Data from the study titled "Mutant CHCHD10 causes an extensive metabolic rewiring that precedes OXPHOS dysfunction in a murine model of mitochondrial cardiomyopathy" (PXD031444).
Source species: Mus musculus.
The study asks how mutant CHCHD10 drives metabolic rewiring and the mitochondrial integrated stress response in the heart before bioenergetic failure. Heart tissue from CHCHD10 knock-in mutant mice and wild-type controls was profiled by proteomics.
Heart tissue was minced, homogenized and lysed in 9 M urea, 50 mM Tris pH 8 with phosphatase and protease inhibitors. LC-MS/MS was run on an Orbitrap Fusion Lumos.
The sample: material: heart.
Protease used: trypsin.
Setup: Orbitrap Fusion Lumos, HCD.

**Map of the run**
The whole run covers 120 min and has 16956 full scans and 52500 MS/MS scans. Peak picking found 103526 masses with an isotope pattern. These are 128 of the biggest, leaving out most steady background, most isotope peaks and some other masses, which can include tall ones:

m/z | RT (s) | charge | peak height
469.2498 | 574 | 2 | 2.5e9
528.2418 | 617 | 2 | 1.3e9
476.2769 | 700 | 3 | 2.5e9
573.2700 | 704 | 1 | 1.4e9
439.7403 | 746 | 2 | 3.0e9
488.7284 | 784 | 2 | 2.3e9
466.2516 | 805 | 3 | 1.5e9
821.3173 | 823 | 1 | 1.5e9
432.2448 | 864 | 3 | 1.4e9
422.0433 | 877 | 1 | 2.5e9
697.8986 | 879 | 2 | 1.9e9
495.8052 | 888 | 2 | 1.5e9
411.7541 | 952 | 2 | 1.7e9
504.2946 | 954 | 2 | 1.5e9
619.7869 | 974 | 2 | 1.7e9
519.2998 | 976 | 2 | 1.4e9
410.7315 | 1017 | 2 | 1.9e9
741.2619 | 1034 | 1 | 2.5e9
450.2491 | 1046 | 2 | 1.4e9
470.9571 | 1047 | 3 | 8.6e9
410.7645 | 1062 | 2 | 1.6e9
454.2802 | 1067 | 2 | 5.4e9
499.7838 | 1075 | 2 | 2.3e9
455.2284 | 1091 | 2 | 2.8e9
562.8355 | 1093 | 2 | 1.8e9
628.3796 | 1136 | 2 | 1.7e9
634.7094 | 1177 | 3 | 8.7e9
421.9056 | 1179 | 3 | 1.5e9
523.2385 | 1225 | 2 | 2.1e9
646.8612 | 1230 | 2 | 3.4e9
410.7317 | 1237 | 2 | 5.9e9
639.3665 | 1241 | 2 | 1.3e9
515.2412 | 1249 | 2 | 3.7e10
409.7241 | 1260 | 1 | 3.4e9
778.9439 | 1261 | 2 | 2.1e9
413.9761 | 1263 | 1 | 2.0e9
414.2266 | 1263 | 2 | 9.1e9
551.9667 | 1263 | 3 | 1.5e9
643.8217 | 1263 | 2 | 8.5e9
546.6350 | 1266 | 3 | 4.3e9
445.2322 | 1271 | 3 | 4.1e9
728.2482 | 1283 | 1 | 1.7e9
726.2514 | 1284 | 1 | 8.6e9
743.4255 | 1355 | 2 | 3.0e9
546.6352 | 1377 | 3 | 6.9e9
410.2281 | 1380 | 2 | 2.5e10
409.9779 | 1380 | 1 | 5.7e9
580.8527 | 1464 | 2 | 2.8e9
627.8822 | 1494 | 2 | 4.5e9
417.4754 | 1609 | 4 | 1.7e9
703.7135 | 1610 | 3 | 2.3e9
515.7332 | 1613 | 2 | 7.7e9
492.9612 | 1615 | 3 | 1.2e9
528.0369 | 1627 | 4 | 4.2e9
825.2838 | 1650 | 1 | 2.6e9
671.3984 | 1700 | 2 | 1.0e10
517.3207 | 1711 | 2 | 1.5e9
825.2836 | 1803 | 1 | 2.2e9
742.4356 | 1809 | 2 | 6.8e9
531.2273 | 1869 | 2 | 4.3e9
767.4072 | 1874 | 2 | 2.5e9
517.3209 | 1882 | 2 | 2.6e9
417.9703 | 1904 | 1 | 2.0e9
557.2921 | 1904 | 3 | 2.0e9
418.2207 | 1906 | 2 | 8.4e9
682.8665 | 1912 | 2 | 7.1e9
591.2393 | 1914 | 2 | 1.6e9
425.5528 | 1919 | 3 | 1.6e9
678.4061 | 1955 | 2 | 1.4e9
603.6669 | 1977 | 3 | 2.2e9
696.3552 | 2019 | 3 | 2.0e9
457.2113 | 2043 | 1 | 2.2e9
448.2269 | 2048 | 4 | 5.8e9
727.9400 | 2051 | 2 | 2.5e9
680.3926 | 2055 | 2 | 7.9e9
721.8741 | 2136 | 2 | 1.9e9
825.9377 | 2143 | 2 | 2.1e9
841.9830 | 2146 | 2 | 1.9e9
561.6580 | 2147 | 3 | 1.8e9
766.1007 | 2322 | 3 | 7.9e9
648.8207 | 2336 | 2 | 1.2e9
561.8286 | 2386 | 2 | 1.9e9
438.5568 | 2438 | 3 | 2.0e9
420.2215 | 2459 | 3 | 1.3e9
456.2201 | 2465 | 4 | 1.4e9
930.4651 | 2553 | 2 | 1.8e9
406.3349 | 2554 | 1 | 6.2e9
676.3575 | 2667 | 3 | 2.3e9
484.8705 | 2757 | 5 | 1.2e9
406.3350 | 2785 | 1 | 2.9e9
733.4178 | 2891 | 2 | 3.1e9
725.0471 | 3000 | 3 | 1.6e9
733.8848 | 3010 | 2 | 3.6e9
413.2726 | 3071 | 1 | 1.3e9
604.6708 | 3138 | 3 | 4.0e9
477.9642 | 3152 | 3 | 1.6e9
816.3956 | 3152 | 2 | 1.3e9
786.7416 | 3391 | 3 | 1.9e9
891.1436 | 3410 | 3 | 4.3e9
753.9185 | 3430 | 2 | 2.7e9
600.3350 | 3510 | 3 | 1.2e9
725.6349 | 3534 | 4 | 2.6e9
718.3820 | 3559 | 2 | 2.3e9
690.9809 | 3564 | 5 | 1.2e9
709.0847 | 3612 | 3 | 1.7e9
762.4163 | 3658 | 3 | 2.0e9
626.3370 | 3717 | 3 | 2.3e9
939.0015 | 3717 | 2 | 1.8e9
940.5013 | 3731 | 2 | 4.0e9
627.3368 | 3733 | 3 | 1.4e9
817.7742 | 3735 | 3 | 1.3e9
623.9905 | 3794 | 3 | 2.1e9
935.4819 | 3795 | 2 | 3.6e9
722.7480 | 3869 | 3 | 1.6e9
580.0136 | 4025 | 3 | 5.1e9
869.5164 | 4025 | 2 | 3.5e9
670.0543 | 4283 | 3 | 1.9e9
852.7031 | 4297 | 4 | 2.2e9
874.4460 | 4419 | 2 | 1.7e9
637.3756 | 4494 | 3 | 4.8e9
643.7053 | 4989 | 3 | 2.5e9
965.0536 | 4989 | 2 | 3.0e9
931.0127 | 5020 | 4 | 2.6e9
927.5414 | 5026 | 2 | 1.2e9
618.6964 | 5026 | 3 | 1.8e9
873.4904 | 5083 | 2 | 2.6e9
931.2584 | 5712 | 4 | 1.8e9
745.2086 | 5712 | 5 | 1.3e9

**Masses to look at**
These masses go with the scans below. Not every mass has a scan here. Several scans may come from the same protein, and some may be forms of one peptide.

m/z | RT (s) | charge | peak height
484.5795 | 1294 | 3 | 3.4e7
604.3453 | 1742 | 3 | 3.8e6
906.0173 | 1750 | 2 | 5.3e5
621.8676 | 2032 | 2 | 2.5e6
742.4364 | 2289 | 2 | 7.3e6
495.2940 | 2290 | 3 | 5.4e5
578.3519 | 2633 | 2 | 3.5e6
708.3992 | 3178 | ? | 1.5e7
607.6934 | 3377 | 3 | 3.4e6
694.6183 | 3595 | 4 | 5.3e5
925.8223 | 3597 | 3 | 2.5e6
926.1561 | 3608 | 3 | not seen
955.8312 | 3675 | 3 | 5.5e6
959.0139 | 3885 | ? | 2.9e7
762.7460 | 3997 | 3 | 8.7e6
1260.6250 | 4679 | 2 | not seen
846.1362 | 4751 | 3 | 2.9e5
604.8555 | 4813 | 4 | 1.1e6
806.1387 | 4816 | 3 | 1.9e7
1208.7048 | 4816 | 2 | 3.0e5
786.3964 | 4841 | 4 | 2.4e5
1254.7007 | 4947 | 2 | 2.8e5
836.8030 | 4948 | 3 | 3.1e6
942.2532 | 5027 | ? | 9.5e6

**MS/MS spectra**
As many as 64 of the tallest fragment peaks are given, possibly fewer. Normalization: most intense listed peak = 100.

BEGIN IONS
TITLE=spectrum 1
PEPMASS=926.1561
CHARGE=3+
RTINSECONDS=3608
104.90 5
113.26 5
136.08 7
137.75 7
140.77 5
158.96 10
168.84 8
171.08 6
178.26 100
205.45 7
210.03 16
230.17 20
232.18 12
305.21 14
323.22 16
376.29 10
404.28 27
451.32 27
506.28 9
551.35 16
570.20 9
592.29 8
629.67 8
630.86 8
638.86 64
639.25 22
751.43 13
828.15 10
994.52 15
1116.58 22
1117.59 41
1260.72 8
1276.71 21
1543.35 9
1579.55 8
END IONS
Annotation: [(451.32, "y1 +K(+304.21)"), (1276.71, "y9"), (638.86, "y9 2+"), (404.28, "b1 +(+304.21)-V"), (551.35, "b2 +F"), (751.43, "b4 +AE"), (994.52, "b6 +NE"), (376.29, "a1"), (136.08, "imm(Y)"), (305.21, "whole tag")]
Proposed peptide: (+304.21)-VFAENEYGIGDPGETRDAVK(+304.21) via the M+1 peak [90%]
Source protein: Titin (Ttn, A2ASS6)

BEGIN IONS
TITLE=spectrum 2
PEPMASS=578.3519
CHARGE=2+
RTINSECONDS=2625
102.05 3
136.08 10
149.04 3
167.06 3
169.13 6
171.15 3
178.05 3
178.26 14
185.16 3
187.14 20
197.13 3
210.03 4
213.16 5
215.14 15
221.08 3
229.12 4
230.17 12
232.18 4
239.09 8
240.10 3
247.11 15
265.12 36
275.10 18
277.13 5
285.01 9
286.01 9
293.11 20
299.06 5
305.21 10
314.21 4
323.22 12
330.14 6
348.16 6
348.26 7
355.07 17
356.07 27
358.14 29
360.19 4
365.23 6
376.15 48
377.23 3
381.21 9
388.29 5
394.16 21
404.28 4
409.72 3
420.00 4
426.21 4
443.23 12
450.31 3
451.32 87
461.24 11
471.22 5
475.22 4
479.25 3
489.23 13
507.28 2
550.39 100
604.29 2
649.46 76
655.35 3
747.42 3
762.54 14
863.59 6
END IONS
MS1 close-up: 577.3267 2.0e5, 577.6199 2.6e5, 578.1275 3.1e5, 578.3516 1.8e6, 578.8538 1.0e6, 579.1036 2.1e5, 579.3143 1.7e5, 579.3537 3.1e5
Annotation: [(451.32, "y1 +K(+304.21)"), (550.39, "y2 +V"), (649.46, "y3 +V"), (762.54, "y4 +I"), (863.59, "y5 +T"), (293.11, "b2 +EY"), (394.16, "b3 +T"), (275.10, "b2-H2O"), (376.15, "b3-H2O"), (489.23, "b4-H2O"), (102.05, "a1"), (265.12, "a2"), (185.16, "int. IV-CO"), (187.14, "int. TI-CO"), (197.13, "int. TI-H2O"), (213.16, "int. IV"), (215.14, "int. TI"), (314.21, "int. TIV"), (136.08, "imm(Y)"), (305.21, "whole tag")]
Proposed peptide: EYTIVVK(+304.21) [80%]; EYTLVVK(+304.21) [20%]
Source protein: Titin (Ttn, A2ASS6) (or a close relative)

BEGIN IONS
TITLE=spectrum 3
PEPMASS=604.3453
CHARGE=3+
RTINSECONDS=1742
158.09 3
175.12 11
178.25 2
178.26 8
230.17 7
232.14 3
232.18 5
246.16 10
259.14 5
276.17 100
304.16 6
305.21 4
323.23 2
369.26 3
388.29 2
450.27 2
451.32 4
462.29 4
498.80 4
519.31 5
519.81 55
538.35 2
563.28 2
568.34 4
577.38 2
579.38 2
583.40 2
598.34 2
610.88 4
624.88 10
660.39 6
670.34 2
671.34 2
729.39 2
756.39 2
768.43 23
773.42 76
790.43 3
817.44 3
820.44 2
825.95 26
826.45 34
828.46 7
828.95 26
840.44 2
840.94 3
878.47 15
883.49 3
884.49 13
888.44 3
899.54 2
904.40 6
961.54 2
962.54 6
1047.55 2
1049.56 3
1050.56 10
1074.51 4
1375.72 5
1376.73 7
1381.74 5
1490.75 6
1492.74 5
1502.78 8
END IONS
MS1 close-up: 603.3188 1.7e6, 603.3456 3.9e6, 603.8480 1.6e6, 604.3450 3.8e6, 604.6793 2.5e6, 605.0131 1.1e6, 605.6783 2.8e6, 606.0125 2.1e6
Annotation: [(175.12, "y1 +R"), (276.17, "y2 +T"), (563.28, "y5 +ATD"), (773.42, "y7 +PL"), (888.44, "y8 +D"), (1074.51, "y10 +GE"), (369.26, "b1 2+ +(+304.21)-K(+304.21)"), (462.29, "b3 2+ +GE"), (519.81, "b4 2+ +D"), (568.34, "b5 2+ +P"), (624.88, "b6 2+ +L"), (660.39, "b7 2+ +A"), (768.43, "b9 2+ +TD"), (158.09, "y1-NH3"), (259.14, "y2-NH3"), (756.39, "y7-NH3"), (598.34, "prec-H2O 3+"), (305.21, "whole tag")]
Proposed peptide: (+304.21)-K(+304.21)GEDPLATDTR [99%]
Source protein: Titin (Ttn, A2ASS6)

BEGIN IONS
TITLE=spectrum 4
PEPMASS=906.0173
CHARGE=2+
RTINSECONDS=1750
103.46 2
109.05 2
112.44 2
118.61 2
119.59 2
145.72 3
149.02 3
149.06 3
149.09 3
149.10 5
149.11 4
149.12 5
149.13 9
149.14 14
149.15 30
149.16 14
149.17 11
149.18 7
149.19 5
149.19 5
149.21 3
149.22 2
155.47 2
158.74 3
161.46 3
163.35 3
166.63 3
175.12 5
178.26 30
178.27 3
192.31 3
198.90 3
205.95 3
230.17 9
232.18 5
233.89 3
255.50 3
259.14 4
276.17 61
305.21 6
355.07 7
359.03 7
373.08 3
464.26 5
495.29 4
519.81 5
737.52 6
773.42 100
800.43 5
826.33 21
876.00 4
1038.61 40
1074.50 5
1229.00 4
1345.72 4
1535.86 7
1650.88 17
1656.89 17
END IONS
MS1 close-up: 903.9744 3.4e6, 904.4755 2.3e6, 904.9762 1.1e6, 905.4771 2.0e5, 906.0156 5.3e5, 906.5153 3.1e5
The same neutral mass as scan 3, at another charge and at about the same time. Shared peaks include that scan's y1, y2, y7 and y10.
Annotation: [(175.12, "y1 +R"), (276.17, "y2 +T"), (773.42, "y7"), (1074.50, "y10 +GED"), (737.52, "b1 +(+304.21)-K(+304.21)"), (1038.61, "b4 +GED"), (1535.86, "b9"), (259.14, "y2-NH3"), (305.21, "whole tag")]
Proposed peptide: (+304.21)-K(+304.21)GEDPLATDTR [85%]; anything else [15%]
Source protein: Titin (Ttn, A2ASS6)

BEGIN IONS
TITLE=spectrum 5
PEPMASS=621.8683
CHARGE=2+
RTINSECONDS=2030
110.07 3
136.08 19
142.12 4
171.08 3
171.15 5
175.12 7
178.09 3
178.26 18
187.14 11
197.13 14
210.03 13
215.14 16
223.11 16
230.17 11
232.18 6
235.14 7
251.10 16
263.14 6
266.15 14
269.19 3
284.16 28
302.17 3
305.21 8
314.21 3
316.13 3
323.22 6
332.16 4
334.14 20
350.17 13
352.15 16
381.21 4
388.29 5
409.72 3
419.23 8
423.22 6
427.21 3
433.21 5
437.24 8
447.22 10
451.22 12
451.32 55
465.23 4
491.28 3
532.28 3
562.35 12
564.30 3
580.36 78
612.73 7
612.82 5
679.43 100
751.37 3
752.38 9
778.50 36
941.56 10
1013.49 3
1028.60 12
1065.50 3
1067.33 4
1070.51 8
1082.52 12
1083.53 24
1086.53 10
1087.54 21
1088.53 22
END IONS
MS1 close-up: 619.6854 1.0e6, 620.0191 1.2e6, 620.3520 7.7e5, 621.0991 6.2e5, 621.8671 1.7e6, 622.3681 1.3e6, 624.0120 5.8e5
Annotation: [(451.32, "y1 +K(+304.21)"), (580.36, "y2 +E"), (679.43, "y3 +V"), (778.50, "y4 +V"), (941.56, "y5 +Y"), (1028.60, "y6 +S"), (215.14, "b2 +IT"), (302.17, "b3 +S"), (465.23, "b4 +Y"), (564.30, "b5 +V"), (562.35, "y2-H2O"), (197.13, "b2-H2O"), (284.16, "b3-H2O"), (447.22, "b4-H2O"), (187.14, "a2"), (437.24, "a4"), (223.11, "int. SY-CO"), (235.14, "int. YV-CO"), (251.10, "int. SY"), (263.14, "int. YV"), (332.16, "int. SYV-H2O"), (334.14, "int. TSY-H2O"), (350.17, "int. SYV"), (352.15, "int. TSY"), (451.22, "int. TSYV"), (136.08, "imm(Y)"), (305.21, "whole tag")]
Proposed peptide: ITSYVVEK(+304.21) [99%]
Source protein: Titin (Ttn, A2ASS6)

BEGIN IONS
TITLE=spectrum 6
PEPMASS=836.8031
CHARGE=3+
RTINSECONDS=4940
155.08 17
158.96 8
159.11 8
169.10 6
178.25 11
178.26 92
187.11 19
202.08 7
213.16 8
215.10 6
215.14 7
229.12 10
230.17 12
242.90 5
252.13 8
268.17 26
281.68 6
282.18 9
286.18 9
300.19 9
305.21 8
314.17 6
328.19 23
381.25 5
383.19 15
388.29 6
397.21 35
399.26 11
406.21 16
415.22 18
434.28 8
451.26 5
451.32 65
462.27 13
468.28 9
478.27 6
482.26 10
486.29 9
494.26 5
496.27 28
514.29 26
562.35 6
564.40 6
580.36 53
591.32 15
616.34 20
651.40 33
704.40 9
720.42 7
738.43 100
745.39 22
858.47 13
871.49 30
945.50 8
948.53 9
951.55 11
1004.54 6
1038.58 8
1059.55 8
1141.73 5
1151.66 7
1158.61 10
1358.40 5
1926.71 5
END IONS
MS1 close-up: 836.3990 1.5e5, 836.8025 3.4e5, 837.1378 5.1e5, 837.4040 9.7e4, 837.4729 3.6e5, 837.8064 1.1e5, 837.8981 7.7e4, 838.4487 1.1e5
Annotation: [(451.32, "y1 +K(+304.21)"), (580.36, "y2 +E"), (651.40, "y3 +A"), (738.43, "y4 +S"), (951.55, "y6 +NV"), (1038.58, "y7 +S"), (1151.66, "y8 +I"), (871.49, "y14 2+"), (948.53, "y16 2+ +PG"), (187.11, "b2 +VS"), (286.18, "b3 +V"), (399.26, "b4 +L"), (514.29, "b5 +D"), (562.35, "y2-H2O"), (281.68, "y2-H2O 2+"), (720.42, "y4-H2O"), (169.10, "b2-H2O"), (268.17, "b3-H2O"), (381.25, "b4-H2O"), (496.27, "b5-H2O"), (159.11, "a2"), (486.29, "a5"), (155.08, "int. PG"), (202.08, "int. SN"), (213.16, "int. VL"), (215.10, "int. DV"), (229.12, "int. LD"), (252.13, "int. PGP"), (282.18, "int. SVL-H2O"), (300.19, "int. SVL"), (328.19, "int. VLD"), (397.21, "int. GPIE"), (406.21, "int. PGPPG"), (415.22, "int. SVLD"), (462.27, "int. PPGPI"), (494.26, "int. PGPIE"), (591.32, "int. PPGPIE"), (305.21, "whole tag")]
Proposed peptide: VSVLDVPGPPGPIEISNVSAEK(+304.21) [99%]
Source protein: Titin (Ttn, A2ASS6)

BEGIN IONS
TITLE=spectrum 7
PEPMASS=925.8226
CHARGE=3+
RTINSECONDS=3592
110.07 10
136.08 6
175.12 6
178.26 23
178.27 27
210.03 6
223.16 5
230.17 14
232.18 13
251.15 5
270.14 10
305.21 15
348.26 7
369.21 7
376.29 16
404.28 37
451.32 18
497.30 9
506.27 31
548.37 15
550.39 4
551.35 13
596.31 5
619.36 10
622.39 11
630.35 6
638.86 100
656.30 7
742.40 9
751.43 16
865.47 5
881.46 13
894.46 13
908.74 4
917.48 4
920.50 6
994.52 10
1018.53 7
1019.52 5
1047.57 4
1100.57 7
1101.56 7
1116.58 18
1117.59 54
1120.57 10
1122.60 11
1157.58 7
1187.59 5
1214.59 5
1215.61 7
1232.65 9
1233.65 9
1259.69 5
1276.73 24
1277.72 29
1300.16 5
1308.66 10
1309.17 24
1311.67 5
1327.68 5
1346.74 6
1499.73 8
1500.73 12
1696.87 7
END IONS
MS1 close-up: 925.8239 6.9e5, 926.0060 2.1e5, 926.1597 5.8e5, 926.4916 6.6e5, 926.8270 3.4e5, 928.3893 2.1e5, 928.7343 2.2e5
Annotation: [(451.32, "y1 +K(+304.21)"), (550.39, "y2 +V"), (497.30, "y6 2+"), (1276.73, "y9 +PGE"), (638.86, "y9 2+"), (404.28, "b1 +(+304.21)-V"), (551.35, "b2 +F"), (622.39, "b3 +A"), (751.43, "b4 +E"), (865.47, "b5 +N"), (994.52, "b6 +E"), (1157.58, "b7 +Y"), (1214.59, "b8 +G"), (1327.68, "b9 +I"), (1499.73, "b11 +GD"), (1259.69, "y9-NH3"), (630.35, "y9-NH3 2+"), (376.29, "a1"), (656.30, "int. PGETRD"), (136.08, "imm(Y)"), (305.21, "whole tag"), (1277.72, "y9 isotope"), (1500.73, "b11 isotope")]
Proposed peptide: (+304.21)-VFAENEYGIGDPGETRDAVK(+304.21) [99%]
Source protein: Titin (Ttn, A2ASS6)

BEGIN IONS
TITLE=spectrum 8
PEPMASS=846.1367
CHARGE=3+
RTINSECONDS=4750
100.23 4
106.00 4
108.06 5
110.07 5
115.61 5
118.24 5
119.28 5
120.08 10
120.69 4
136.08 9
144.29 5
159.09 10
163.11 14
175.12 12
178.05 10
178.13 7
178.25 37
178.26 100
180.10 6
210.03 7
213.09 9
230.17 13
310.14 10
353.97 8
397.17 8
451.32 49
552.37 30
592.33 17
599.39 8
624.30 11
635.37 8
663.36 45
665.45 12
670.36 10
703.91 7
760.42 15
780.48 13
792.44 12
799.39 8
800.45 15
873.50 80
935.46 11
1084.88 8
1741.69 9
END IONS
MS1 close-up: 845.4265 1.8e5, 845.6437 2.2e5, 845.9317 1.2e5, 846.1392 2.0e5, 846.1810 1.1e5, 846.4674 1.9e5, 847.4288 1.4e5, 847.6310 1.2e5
Annotation: [(451.32, "y1 +K(+304.21)"), (552.37, "y2 +T"), (665.45, "y3 +I"), (780.48, "y4 +D"), (592.33, "b3 +(+304.21)-ASE"), (663.36, "b4 +A"), (760.42, "b5 +P"), (873.50, "b6 +L"), (635.37, "a4"), (310.14, "int. PPD"), (397.17, "int. PPDS"), (624.30, "int. PPDSLN")]
Proposed peptide: (+304.21)-ASEAPLPPDSLNIM(+15.99)DITK(+304.21) [90%]
Source protein: Titin (Ttn, A2ASS6)

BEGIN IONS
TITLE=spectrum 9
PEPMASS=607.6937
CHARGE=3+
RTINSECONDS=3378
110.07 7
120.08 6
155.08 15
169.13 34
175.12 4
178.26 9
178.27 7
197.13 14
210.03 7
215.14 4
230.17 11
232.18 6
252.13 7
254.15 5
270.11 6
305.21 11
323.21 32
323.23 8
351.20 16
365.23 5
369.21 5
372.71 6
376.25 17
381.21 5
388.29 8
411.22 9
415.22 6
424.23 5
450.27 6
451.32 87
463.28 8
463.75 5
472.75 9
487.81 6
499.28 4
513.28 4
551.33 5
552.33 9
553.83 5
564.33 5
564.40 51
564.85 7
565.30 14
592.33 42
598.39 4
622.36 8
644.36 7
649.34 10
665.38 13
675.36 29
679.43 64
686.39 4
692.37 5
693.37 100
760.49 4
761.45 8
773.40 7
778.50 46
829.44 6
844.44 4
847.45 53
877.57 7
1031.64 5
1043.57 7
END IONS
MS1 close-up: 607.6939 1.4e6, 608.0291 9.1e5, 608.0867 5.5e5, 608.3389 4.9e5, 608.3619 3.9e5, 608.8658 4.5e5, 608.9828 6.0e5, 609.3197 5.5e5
Annotation: [(451.32, "y1 +K(+304.21)"), (564.40, "y2 +L"), (679.43, "y3 +D"), (778.50, "y4 +V"), (877.57, "y5 +V"), (487.81, "y6 2+ +P"), (1031.64, "y7 +G"), (564.85, "y8 2+ +P"), (376.25, "b1 +(+304.21)-A"), (463.28, "b2 +S"), (592.33, "b3 +E"), (693.37, "b4 +T"), (847.45, "b6 +PG"), (1043.57, "b8 +PV"), (760.49, "y4-H2O"), (675.36, "b4-H2O"), (829.44, "b6-H2O"), (564.33, "a3"), (665.38, "a4"), (155.08, "int. PG"), (169.13, "int. PV-CO"), (197.13, "int. PV"), (252.13, "int. PGP"), (254.15, "int. GPV"), (351.20, "int. PGPV"), (411.22, "int. PVVD"), (450.27, "int. PGPVV"), (565.30, "int. PGPVVD"), (305.21, "whole tag")]
Proposed peptide: (+304.21)-ASETPGPVVDLK(+304.21) [99%]
Source protein: Titin (Ttn, A2ASS6)

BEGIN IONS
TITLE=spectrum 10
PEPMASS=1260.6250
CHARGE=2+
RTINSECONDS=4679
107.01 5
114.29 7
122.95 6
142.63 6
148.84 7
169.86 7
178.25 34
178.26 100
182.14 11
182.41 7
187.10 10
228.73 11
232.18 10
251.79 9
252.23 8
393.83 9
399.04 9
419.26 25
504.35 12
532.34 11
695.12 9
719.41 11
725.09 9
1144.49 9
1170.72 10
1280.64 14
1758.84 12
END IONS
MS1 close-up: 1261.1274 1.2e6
Annotation: [(1280.64, "y12"), (1758.84, "y16"), (419.26, "b1 +(+304.21)-N"), (532.34, "b2 +L"), (504.35, "a2")]
Proposed peptide: (+304.21)-NLTEGEEYTFQVMAVNSAGR [60%]; anything else [40%]
Source protein: Titin (Ttn, A2ASS6), if the peptide is right

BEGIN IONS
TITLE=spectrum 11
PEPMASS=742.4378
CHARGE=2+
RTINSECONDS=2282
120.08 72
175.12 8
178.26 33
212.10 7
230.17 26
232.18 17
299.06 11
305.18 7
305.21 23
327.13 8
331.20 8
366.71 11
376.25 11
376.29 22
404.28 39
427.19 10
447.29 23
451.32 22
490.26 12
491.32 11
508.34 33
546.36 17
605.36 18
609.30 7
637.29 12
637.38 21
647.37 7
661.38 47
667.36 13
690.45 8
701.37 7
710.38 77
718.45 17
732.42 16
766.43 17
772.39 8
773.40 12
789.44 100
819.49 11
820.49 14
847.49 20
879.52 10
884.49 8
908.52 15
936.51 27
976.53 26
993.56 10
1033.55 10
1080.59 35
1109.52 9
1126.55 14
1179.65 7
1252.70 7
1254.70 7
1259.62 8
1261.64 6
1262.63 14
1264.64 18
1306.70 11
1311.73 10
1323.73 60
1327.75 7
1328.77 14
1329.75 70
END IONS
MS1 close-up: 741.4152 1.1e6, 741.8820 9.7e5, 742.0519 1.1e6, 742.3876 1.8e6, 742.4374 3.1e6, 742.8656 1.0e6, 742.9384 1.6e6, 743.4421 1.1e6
Annotation: [(451.32, "y1 +K(+304.21)"), (508.34, "y2 +G"), (637.38, "y3 +E"), (766.43, "y4 +E"), (879.52, "y5 +L"), (993.56, "y6 +N"), (1080.59, "y7 +S"), (404.28, "b1 +(+304.21)-V"), (491.32, "b2 +S"), (605.36, "b3 +N"), (718.45, "b4 +L"), (847.49, "b5 +E"), (976.53, "b6 +E"), (1033.55, "b7 +G"), (376.29, "a1"), (690.45, "a4"), (819.49, "a5"), (305.21, "whole tag")]
Proposed peptide: (+304.21)-VSNLEEGK(+304.21) [99%]
Source protein: Titin (Ttn, A2ASS6)

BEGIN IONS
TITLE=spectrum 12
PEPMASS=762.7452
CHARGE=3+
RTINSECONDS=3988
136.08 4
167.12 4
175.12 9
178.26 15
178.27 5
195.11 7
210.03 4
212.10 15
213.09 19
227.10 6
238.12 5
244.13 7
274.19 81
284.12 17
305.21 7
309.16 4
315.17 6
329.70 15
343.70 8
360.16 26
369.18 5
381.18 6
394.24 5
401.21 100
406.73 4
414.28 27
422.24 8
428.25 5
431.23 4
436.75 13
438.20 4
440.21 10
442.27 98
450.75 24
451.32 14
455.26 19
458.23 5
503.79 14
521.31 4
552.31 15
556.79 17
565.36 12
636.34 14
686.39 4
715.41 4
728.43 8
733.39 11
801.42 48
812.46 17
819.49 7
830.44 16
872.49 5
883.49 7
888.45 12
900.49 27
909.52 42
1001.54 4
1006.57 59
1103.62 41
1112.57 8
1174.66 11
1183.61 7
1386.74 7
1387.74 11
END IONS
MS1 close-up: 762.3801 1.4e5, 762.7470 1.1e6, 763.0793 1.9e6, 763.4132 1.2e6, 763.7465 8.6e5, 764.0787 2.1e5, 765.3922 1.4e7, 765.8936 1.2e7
Annotation: [(175.12, "y1 +R"), (274.19, "y2 +V"), (195.11, "y3 2+ +D"), (715.41, "y6 +NIV"), (812.46, "y7 +P"), (406.73, "y7 2+"), (909.52, "y8 +P"), (455.26, "y8 2+"), (1006.57, "y9 +P"), (503.79, "y9 2+"), (1103.62, "y10 +P"), (552.31, "y10 2+"), (1174.66, "y11 +A"), (1386.74, "y13 +PD"), (442.27, "b1 +(+304.21)-H"), (686.39, "b3 +PF"), (343.70, "b3 2+"), (801.42, "b4 +D"), (401.21, "b4 2+"), (900.49, "b5 +V"), (450.75, "b5 2+"), (1112.57, "b7 +PD"), (556.79, "b7 2+"), (1183.61, "b8 +A"), (636.34, "y12-H2O 2+"), (414.28, "a1"), (872.49, "a5"), (212.10, "int. PN"), (213.09, "int. PD"), (284.12, "int. PDA"), (309.16, "int. PPN"), (360.16, "int. PFD"), (381.18, "int. PDAP"), (422.24, "int. PPNI"), (521.31, "int. PPNIV"), (305.21, "whole tag"), (1387.74, "y13 isotope")]
Proposed peptide: (+304.21)-HPFDVPDAPPPPNIVDVR [99%]
Source protein: Titin (Ttn, A2ASS6)

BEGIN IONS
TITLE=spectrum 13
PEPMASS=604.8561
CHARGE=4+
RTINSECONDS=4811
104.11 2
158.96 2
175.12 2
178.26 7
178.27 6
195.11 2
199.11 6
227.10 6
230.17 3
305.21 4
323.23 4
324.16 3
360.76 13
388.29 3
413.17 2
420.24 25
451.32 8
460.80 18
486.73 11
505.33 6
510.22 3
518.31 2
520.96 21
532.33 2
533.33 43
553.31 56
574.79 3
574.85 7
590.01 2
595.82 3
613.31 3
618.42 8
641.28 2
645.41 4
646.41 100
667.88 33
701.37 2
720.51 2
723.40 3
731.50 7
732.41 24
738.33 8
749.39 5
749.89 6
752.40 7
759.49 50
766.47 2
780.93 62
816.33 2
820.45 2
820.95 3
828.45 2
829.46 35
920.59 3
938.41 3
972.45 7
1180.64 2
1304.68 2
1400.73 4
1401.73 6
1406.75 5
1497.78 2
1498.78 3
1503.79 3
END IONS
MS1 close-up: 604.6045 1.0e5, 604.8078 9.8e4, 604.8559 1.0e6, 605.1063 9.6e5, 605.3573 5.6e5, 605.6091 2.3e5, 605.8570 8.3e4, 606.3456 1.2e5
Annotation: [(451.32, "y1 +K(+304.21)"), (720.51, "y3 +LR"), (360.76, "y3 2+"), (920.59, "y5 +AE"), (460.80, "y5 2+"), (518.31, "y6 2+ +D"), (574.85, "y7 2+ +L"), (667.88, "y9 2+ +GE"), (732.41, "y10 2+ +E"), (780.93, "y11 2+ +P"), (520.96, "y11 3+"), (829.46, "y12 2+ +P"), (553.31, "y12 3+"), (420.24, "b1 +(+304.21)-D"), (533.33, "b2 +I"), (646.41, "b3 +L"), (759.49, "b4 +I"), (723.40, "y10-H2O 2+"), (820.45, "y12-H2O 2+"), (820.95, "y12-NH3 2+"), (505.33, "a2"), (618.42, "a3"), (731.50, "a4"), (195.11, "int. PP"), (199.11, "int. PE-CO"), (227.10, "int. PE"), (324.16, "int. PPE"), (413.17, "int. PEGE"), (510.22, "int. PPEGE"), (641.28, "int. PEGELD"), (305.21, "whole tag")]
Proposed peptide: (+304.21)-DILIPPEGELDAELRK(+304.21) [99%]
Source protein: Titin (Ttn, A2ASS6)

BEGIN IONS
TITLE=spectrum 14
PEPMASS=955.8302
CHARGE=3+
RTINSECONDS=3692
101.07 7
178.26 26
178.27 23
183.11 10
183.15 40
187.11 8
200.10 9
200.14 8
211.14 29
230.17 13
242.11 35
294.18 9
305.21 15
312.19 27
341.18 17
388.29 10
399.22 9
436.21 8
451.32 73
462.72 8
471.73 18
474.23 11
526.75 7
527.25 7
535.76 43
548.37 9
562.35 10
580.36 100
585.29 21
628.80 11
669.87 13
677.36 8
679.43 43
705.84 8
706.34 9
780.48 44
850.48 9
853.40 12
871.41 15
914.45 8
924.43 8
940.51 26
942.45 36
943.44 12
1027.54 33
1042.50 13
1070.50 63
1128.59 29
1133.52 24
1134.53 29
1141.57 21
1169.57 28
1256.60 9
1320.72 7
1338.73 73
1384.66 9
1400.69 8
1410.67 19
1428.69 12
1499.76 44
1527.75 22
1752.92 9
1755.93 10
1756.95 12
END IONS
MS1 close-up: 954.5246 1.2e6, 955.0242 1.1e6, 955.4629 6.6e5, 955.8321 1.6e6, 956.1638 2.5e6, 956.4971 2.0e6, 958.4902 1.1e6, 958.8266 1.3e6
Annotation: [(451.32, "y1 +K(+304.21)"), (580.36, "y2 +E"), (679.43, "y3 +V"), (780.48, "y4 +T"), (940.51, "y5 +C(+57.02)"), (1027.54, "y6 +S"), (1128.59, "y7 +T"), (1338.73, "y9 +PI"), (669.87, "y9 2+"), (474.23, "b4"), (871.41, "b7 +PNW"), (436.21, "b7 2+"), (942.45, "b8 +A"), (471.73, "b8 2+"), (1070.50, "b9 +Q"), (535.76, "b9 2+"), (1169.57, "b10 +V"), (585.29, "b10 2+"), (1256.60, "b11 +S"), (628.80, "b11 2+"), (1428.69, "b13 +AT"), (1527.75, "b14 +V"), (562.35, "y2-H2O"), (1320.72, "y9-H2O"), (853.40, "b7-H2O"), (924.43, "b8-H2O"), (462.72, "b8-H2O 2+"), (526.75, "b9-H2O 2+"), (527.25, "b9-NH3 2+"), (1410.67, "b13-H2O"), (705.84, "b13-H2O 2+"), (914.45, "a8"), (1042.50, "a9"), (1141.57, "a10"), (1400.69, "a13"), (1499.76, "a14"), (183.15, "int. PI-CO"), (187.11, "int. VS"), (200.10, "int. AQ"), (211.14, "int. PI"), (294.18, "int. PIT-H2O"), (312.19, "int. PIT"), (399.22, "int. PITS"), (101.07, "imm(Q)"), (305.21, "whole tag"), (706.34, "b13-H2O 2+ isotope")]
Proposed peptide: ETSRPNWAQVSATVPITSC(+57.02)TVEK(+304.21) [99%]
Source protein: Titin (Ttn, A2ASS6)

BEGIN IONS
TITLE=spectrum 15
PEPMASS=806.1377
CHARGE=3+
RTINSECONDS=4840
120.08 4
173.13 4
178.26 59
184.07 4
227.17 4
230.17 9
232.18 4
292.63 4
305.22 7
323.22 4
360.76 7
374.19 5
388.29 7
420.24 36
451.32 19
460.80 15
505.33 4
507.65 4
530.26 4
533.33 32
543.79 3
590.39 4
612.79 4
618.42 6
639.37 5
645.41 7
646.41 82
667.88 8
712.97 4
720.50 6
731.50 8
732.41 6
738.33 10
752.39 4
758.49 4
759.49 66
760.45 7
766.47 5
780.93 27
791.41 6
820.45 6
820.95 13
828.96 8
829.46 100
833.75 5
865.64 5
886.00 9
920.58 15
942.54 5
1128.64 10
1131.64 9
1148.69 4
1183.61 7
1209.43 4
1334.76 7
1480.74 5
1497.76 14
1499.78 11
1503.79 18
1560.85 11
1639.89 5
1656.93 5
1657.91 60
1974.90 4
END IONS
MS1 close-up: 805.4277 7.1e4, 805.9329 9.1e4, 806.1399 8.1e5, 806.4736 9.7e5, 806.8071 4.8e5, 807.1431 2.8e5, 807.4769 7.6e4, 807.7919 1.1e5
Same neutral mass as scan 13, at another charge and at about the same time. The peaks in common include scan 13's y3, y3 2+, y5, y5 2+, y9 2+, y10 2+, y11 2+ and y12 2+.
Annotation: [(451.32, "y1 +K(+304.21)"), (720.50, "y3 +LR"), (360.76, "y3 2+"), (920.58, "y5 +AE"), (460.80, "y5 2+"), (1148.69, "y7 +LD"), (639.37, "y8 2+ +E"), (1334.76, "y9 +G"), (667.88, "y9 2+"), (732.41, "y10 2+ +E"), (1560.85, "y11 +P"), (780.93, "y11 2+"), (1657.91, "y12 +P"), (829.46, "y12 2+"), (886.00, "y13 2+ +I"), (942.54, "y14 2+ +L"), (420.24, "b1 +(+304.21)-D"), (533.33, "b2 +I"), (646.41, "b3 +L"), (759.49, "b4 +I"), (590.39, "y2-NH3"), (1639.89, "y12-H2O"), (820.45, "y12-H2O 2+"), (820.95, "y12-NH3 2+"), (505.33, "a2"), (618.42, "a3"), (731.50, "a4"), (227.17, "int. IL"), (305.22, "whole tag")]
Proposed peptide: (+304.21)-DILIPPEGELDAELRK(+304.21) [99%]
Source protein: Titin (Ttn, A2ASS6)

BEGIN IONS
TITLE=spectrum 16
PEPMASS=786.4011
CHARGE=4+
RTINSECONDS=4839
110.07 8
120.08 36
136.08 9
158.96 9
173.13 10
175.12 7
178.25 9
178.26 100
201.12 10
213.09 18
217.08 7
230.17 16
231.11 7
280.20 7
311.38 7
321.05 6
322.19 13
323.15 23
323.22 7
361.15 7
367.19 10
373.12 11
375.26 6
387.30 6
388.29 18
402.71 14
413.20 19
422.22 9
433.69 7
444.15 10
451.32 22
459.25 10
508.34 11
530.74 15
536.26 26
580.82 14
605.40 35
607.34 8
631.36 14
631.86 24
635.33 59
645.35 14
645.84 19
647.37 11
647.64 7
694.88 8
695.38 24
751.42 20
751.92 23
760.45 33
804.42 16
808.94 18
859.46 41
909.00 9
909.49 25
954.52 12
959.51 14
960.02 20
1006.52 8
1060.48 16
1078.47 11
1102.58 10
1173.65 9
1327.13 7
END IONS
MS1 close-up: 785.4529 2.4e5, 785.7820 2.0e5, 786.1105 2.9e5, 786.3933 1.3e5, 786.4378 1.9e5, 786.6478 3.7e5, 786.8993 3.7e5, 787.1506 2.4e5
Annotation: [(175.12, "y1 +R"), (322.19, "y2 +F"), (580.82, "y7 2+"), (645.35, "y8 2+ +E"), (694.88, "y9 2+ +V"), (751.42, "y10 2+ +L"), (808.94, "y11 2+ +D"), (859.46, "y12 2+ +T"), (909.00, "y13 2+ +V"), (959.51, "y14 2+ +T"), (323.15, "b3 +ANH"), (422.22, "b4 +V"), (536.26, "b5 +N"), (635.33, "b6 +V"), (1078.47, "b10"), (530.74, "b10-H2O 2+"), (607.34, "a6"), (373.12, "int. PDC(+57.02)"), (444.15, "int. PDC(+57.02)A"), (110.07, "imm(H)"), (120.08, "imm(F)"), (136.08, "imm(Y)"), (645.84, "y8 2+ isotope"), (751.92, "y10 2+ isotope"), (960.02, "y14 2+ isotope")]
Proposed peptide: ANHVNVPDC(+57.02)AFTVTDLVEGGK(+304.21)YEFR [90%]
Source protein: Titin (Ttn, A2ASS6)

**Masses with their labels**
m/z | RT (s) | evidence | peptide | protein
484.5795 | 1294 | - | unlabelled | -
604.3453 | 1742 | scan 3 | (+304.21)-K(+304.21)GEDPLATDTR | Ttn
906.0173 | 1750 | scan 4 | (+304.21)-K(+304.21)GEDPLATDTR | Ttn
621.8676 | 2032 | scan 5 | ITSYVVEK(+304.21) | Ttn
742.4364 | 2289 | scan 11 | (+304.21)-VSNLEEGK(+304.21) | Ttn
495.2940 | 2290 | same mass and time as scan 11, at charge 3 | (+304.21)-VSNLEEGK(+304.21) | Ttn
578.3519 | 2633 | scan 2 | EYTIVVK(+304.21) (I or L uncertain) | Ttn (or a close relative)
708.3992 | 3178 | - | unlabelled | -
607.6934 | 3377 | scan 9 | (+304.21)-ASETPGPVVDLK(+304.21) | Ttn
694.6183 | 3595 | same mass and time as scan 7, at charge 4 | (+304.21)-VFAENEYGIGDPGETRDAVK(+304.21) | Ttn
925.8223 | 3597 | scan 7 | (+304.21)-VFAENEYGIGDPGETRDAVK(+304.21) | Ttn
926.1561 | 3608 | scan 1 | (+304.21)-VFAENEYGIGDPGETRDAVK(+304.21) via the M+1 peak | Ttn
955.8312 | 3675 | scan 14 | ETSRPNWAQVSATVPITSC(+57.02)TVEK(+304.21) | Ttn
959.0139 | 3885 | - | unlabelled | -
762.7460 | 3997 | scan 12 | (+304.21)-HPFDVPDAPPPPNIVDVR | Ttn
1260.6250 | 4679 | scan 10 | (+304.21)-NLTEGEEYTFQVMAVNSAGR (uncertain) | Ttn, if the peptide is right
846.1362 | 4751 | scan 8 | (+304.21)-ASEAPLPPDSLNIM(+15.99)DITK(+304.21) | Ttn
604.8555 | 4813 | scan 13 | (+304.21)-DILIPPEGELDAELRK(+304.21) | Ttn
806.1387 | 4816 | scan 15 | (+304.21)-DILIPPEGELDAELRK(+304.21) | Ttn
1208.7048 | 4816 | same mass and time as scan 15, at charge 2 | (+304.21)-DILIPPEGELDAELRK(+304.21) | Ttn
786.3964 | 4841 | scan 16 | ANHVNVPDC(+57.02)AFTVTDLVEGGK(+304.21)YEFR | Ttn
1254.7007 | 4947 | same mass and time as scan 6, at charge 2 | VSVLDVPGPPGPIEISNVSAEK(+304.21) | Ttn
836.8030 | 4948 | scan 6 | VSVLDVPGPPGPIEISNVSAEK(+304.21) | Ttn
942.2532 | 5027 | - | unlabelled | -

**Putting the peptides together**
- Scans 1, 2, 3, 4, 5, 6, 7, 8, 9, 11, 12, 13, 14, 15 and 16: 12 peptides of Titin (Ttn, A2ASS6). These scans cover residues 21218-21240, 21475-21490, 21565-21571, 21636-21643, 21649-21680, 21807-21817, 21960-21977, 22112-22136, 22256-22277, 22750-22767 and 23177-23184 of its 35213 residues. 1 of the peptides could also come from a close relative. Scan 10 may belong here too.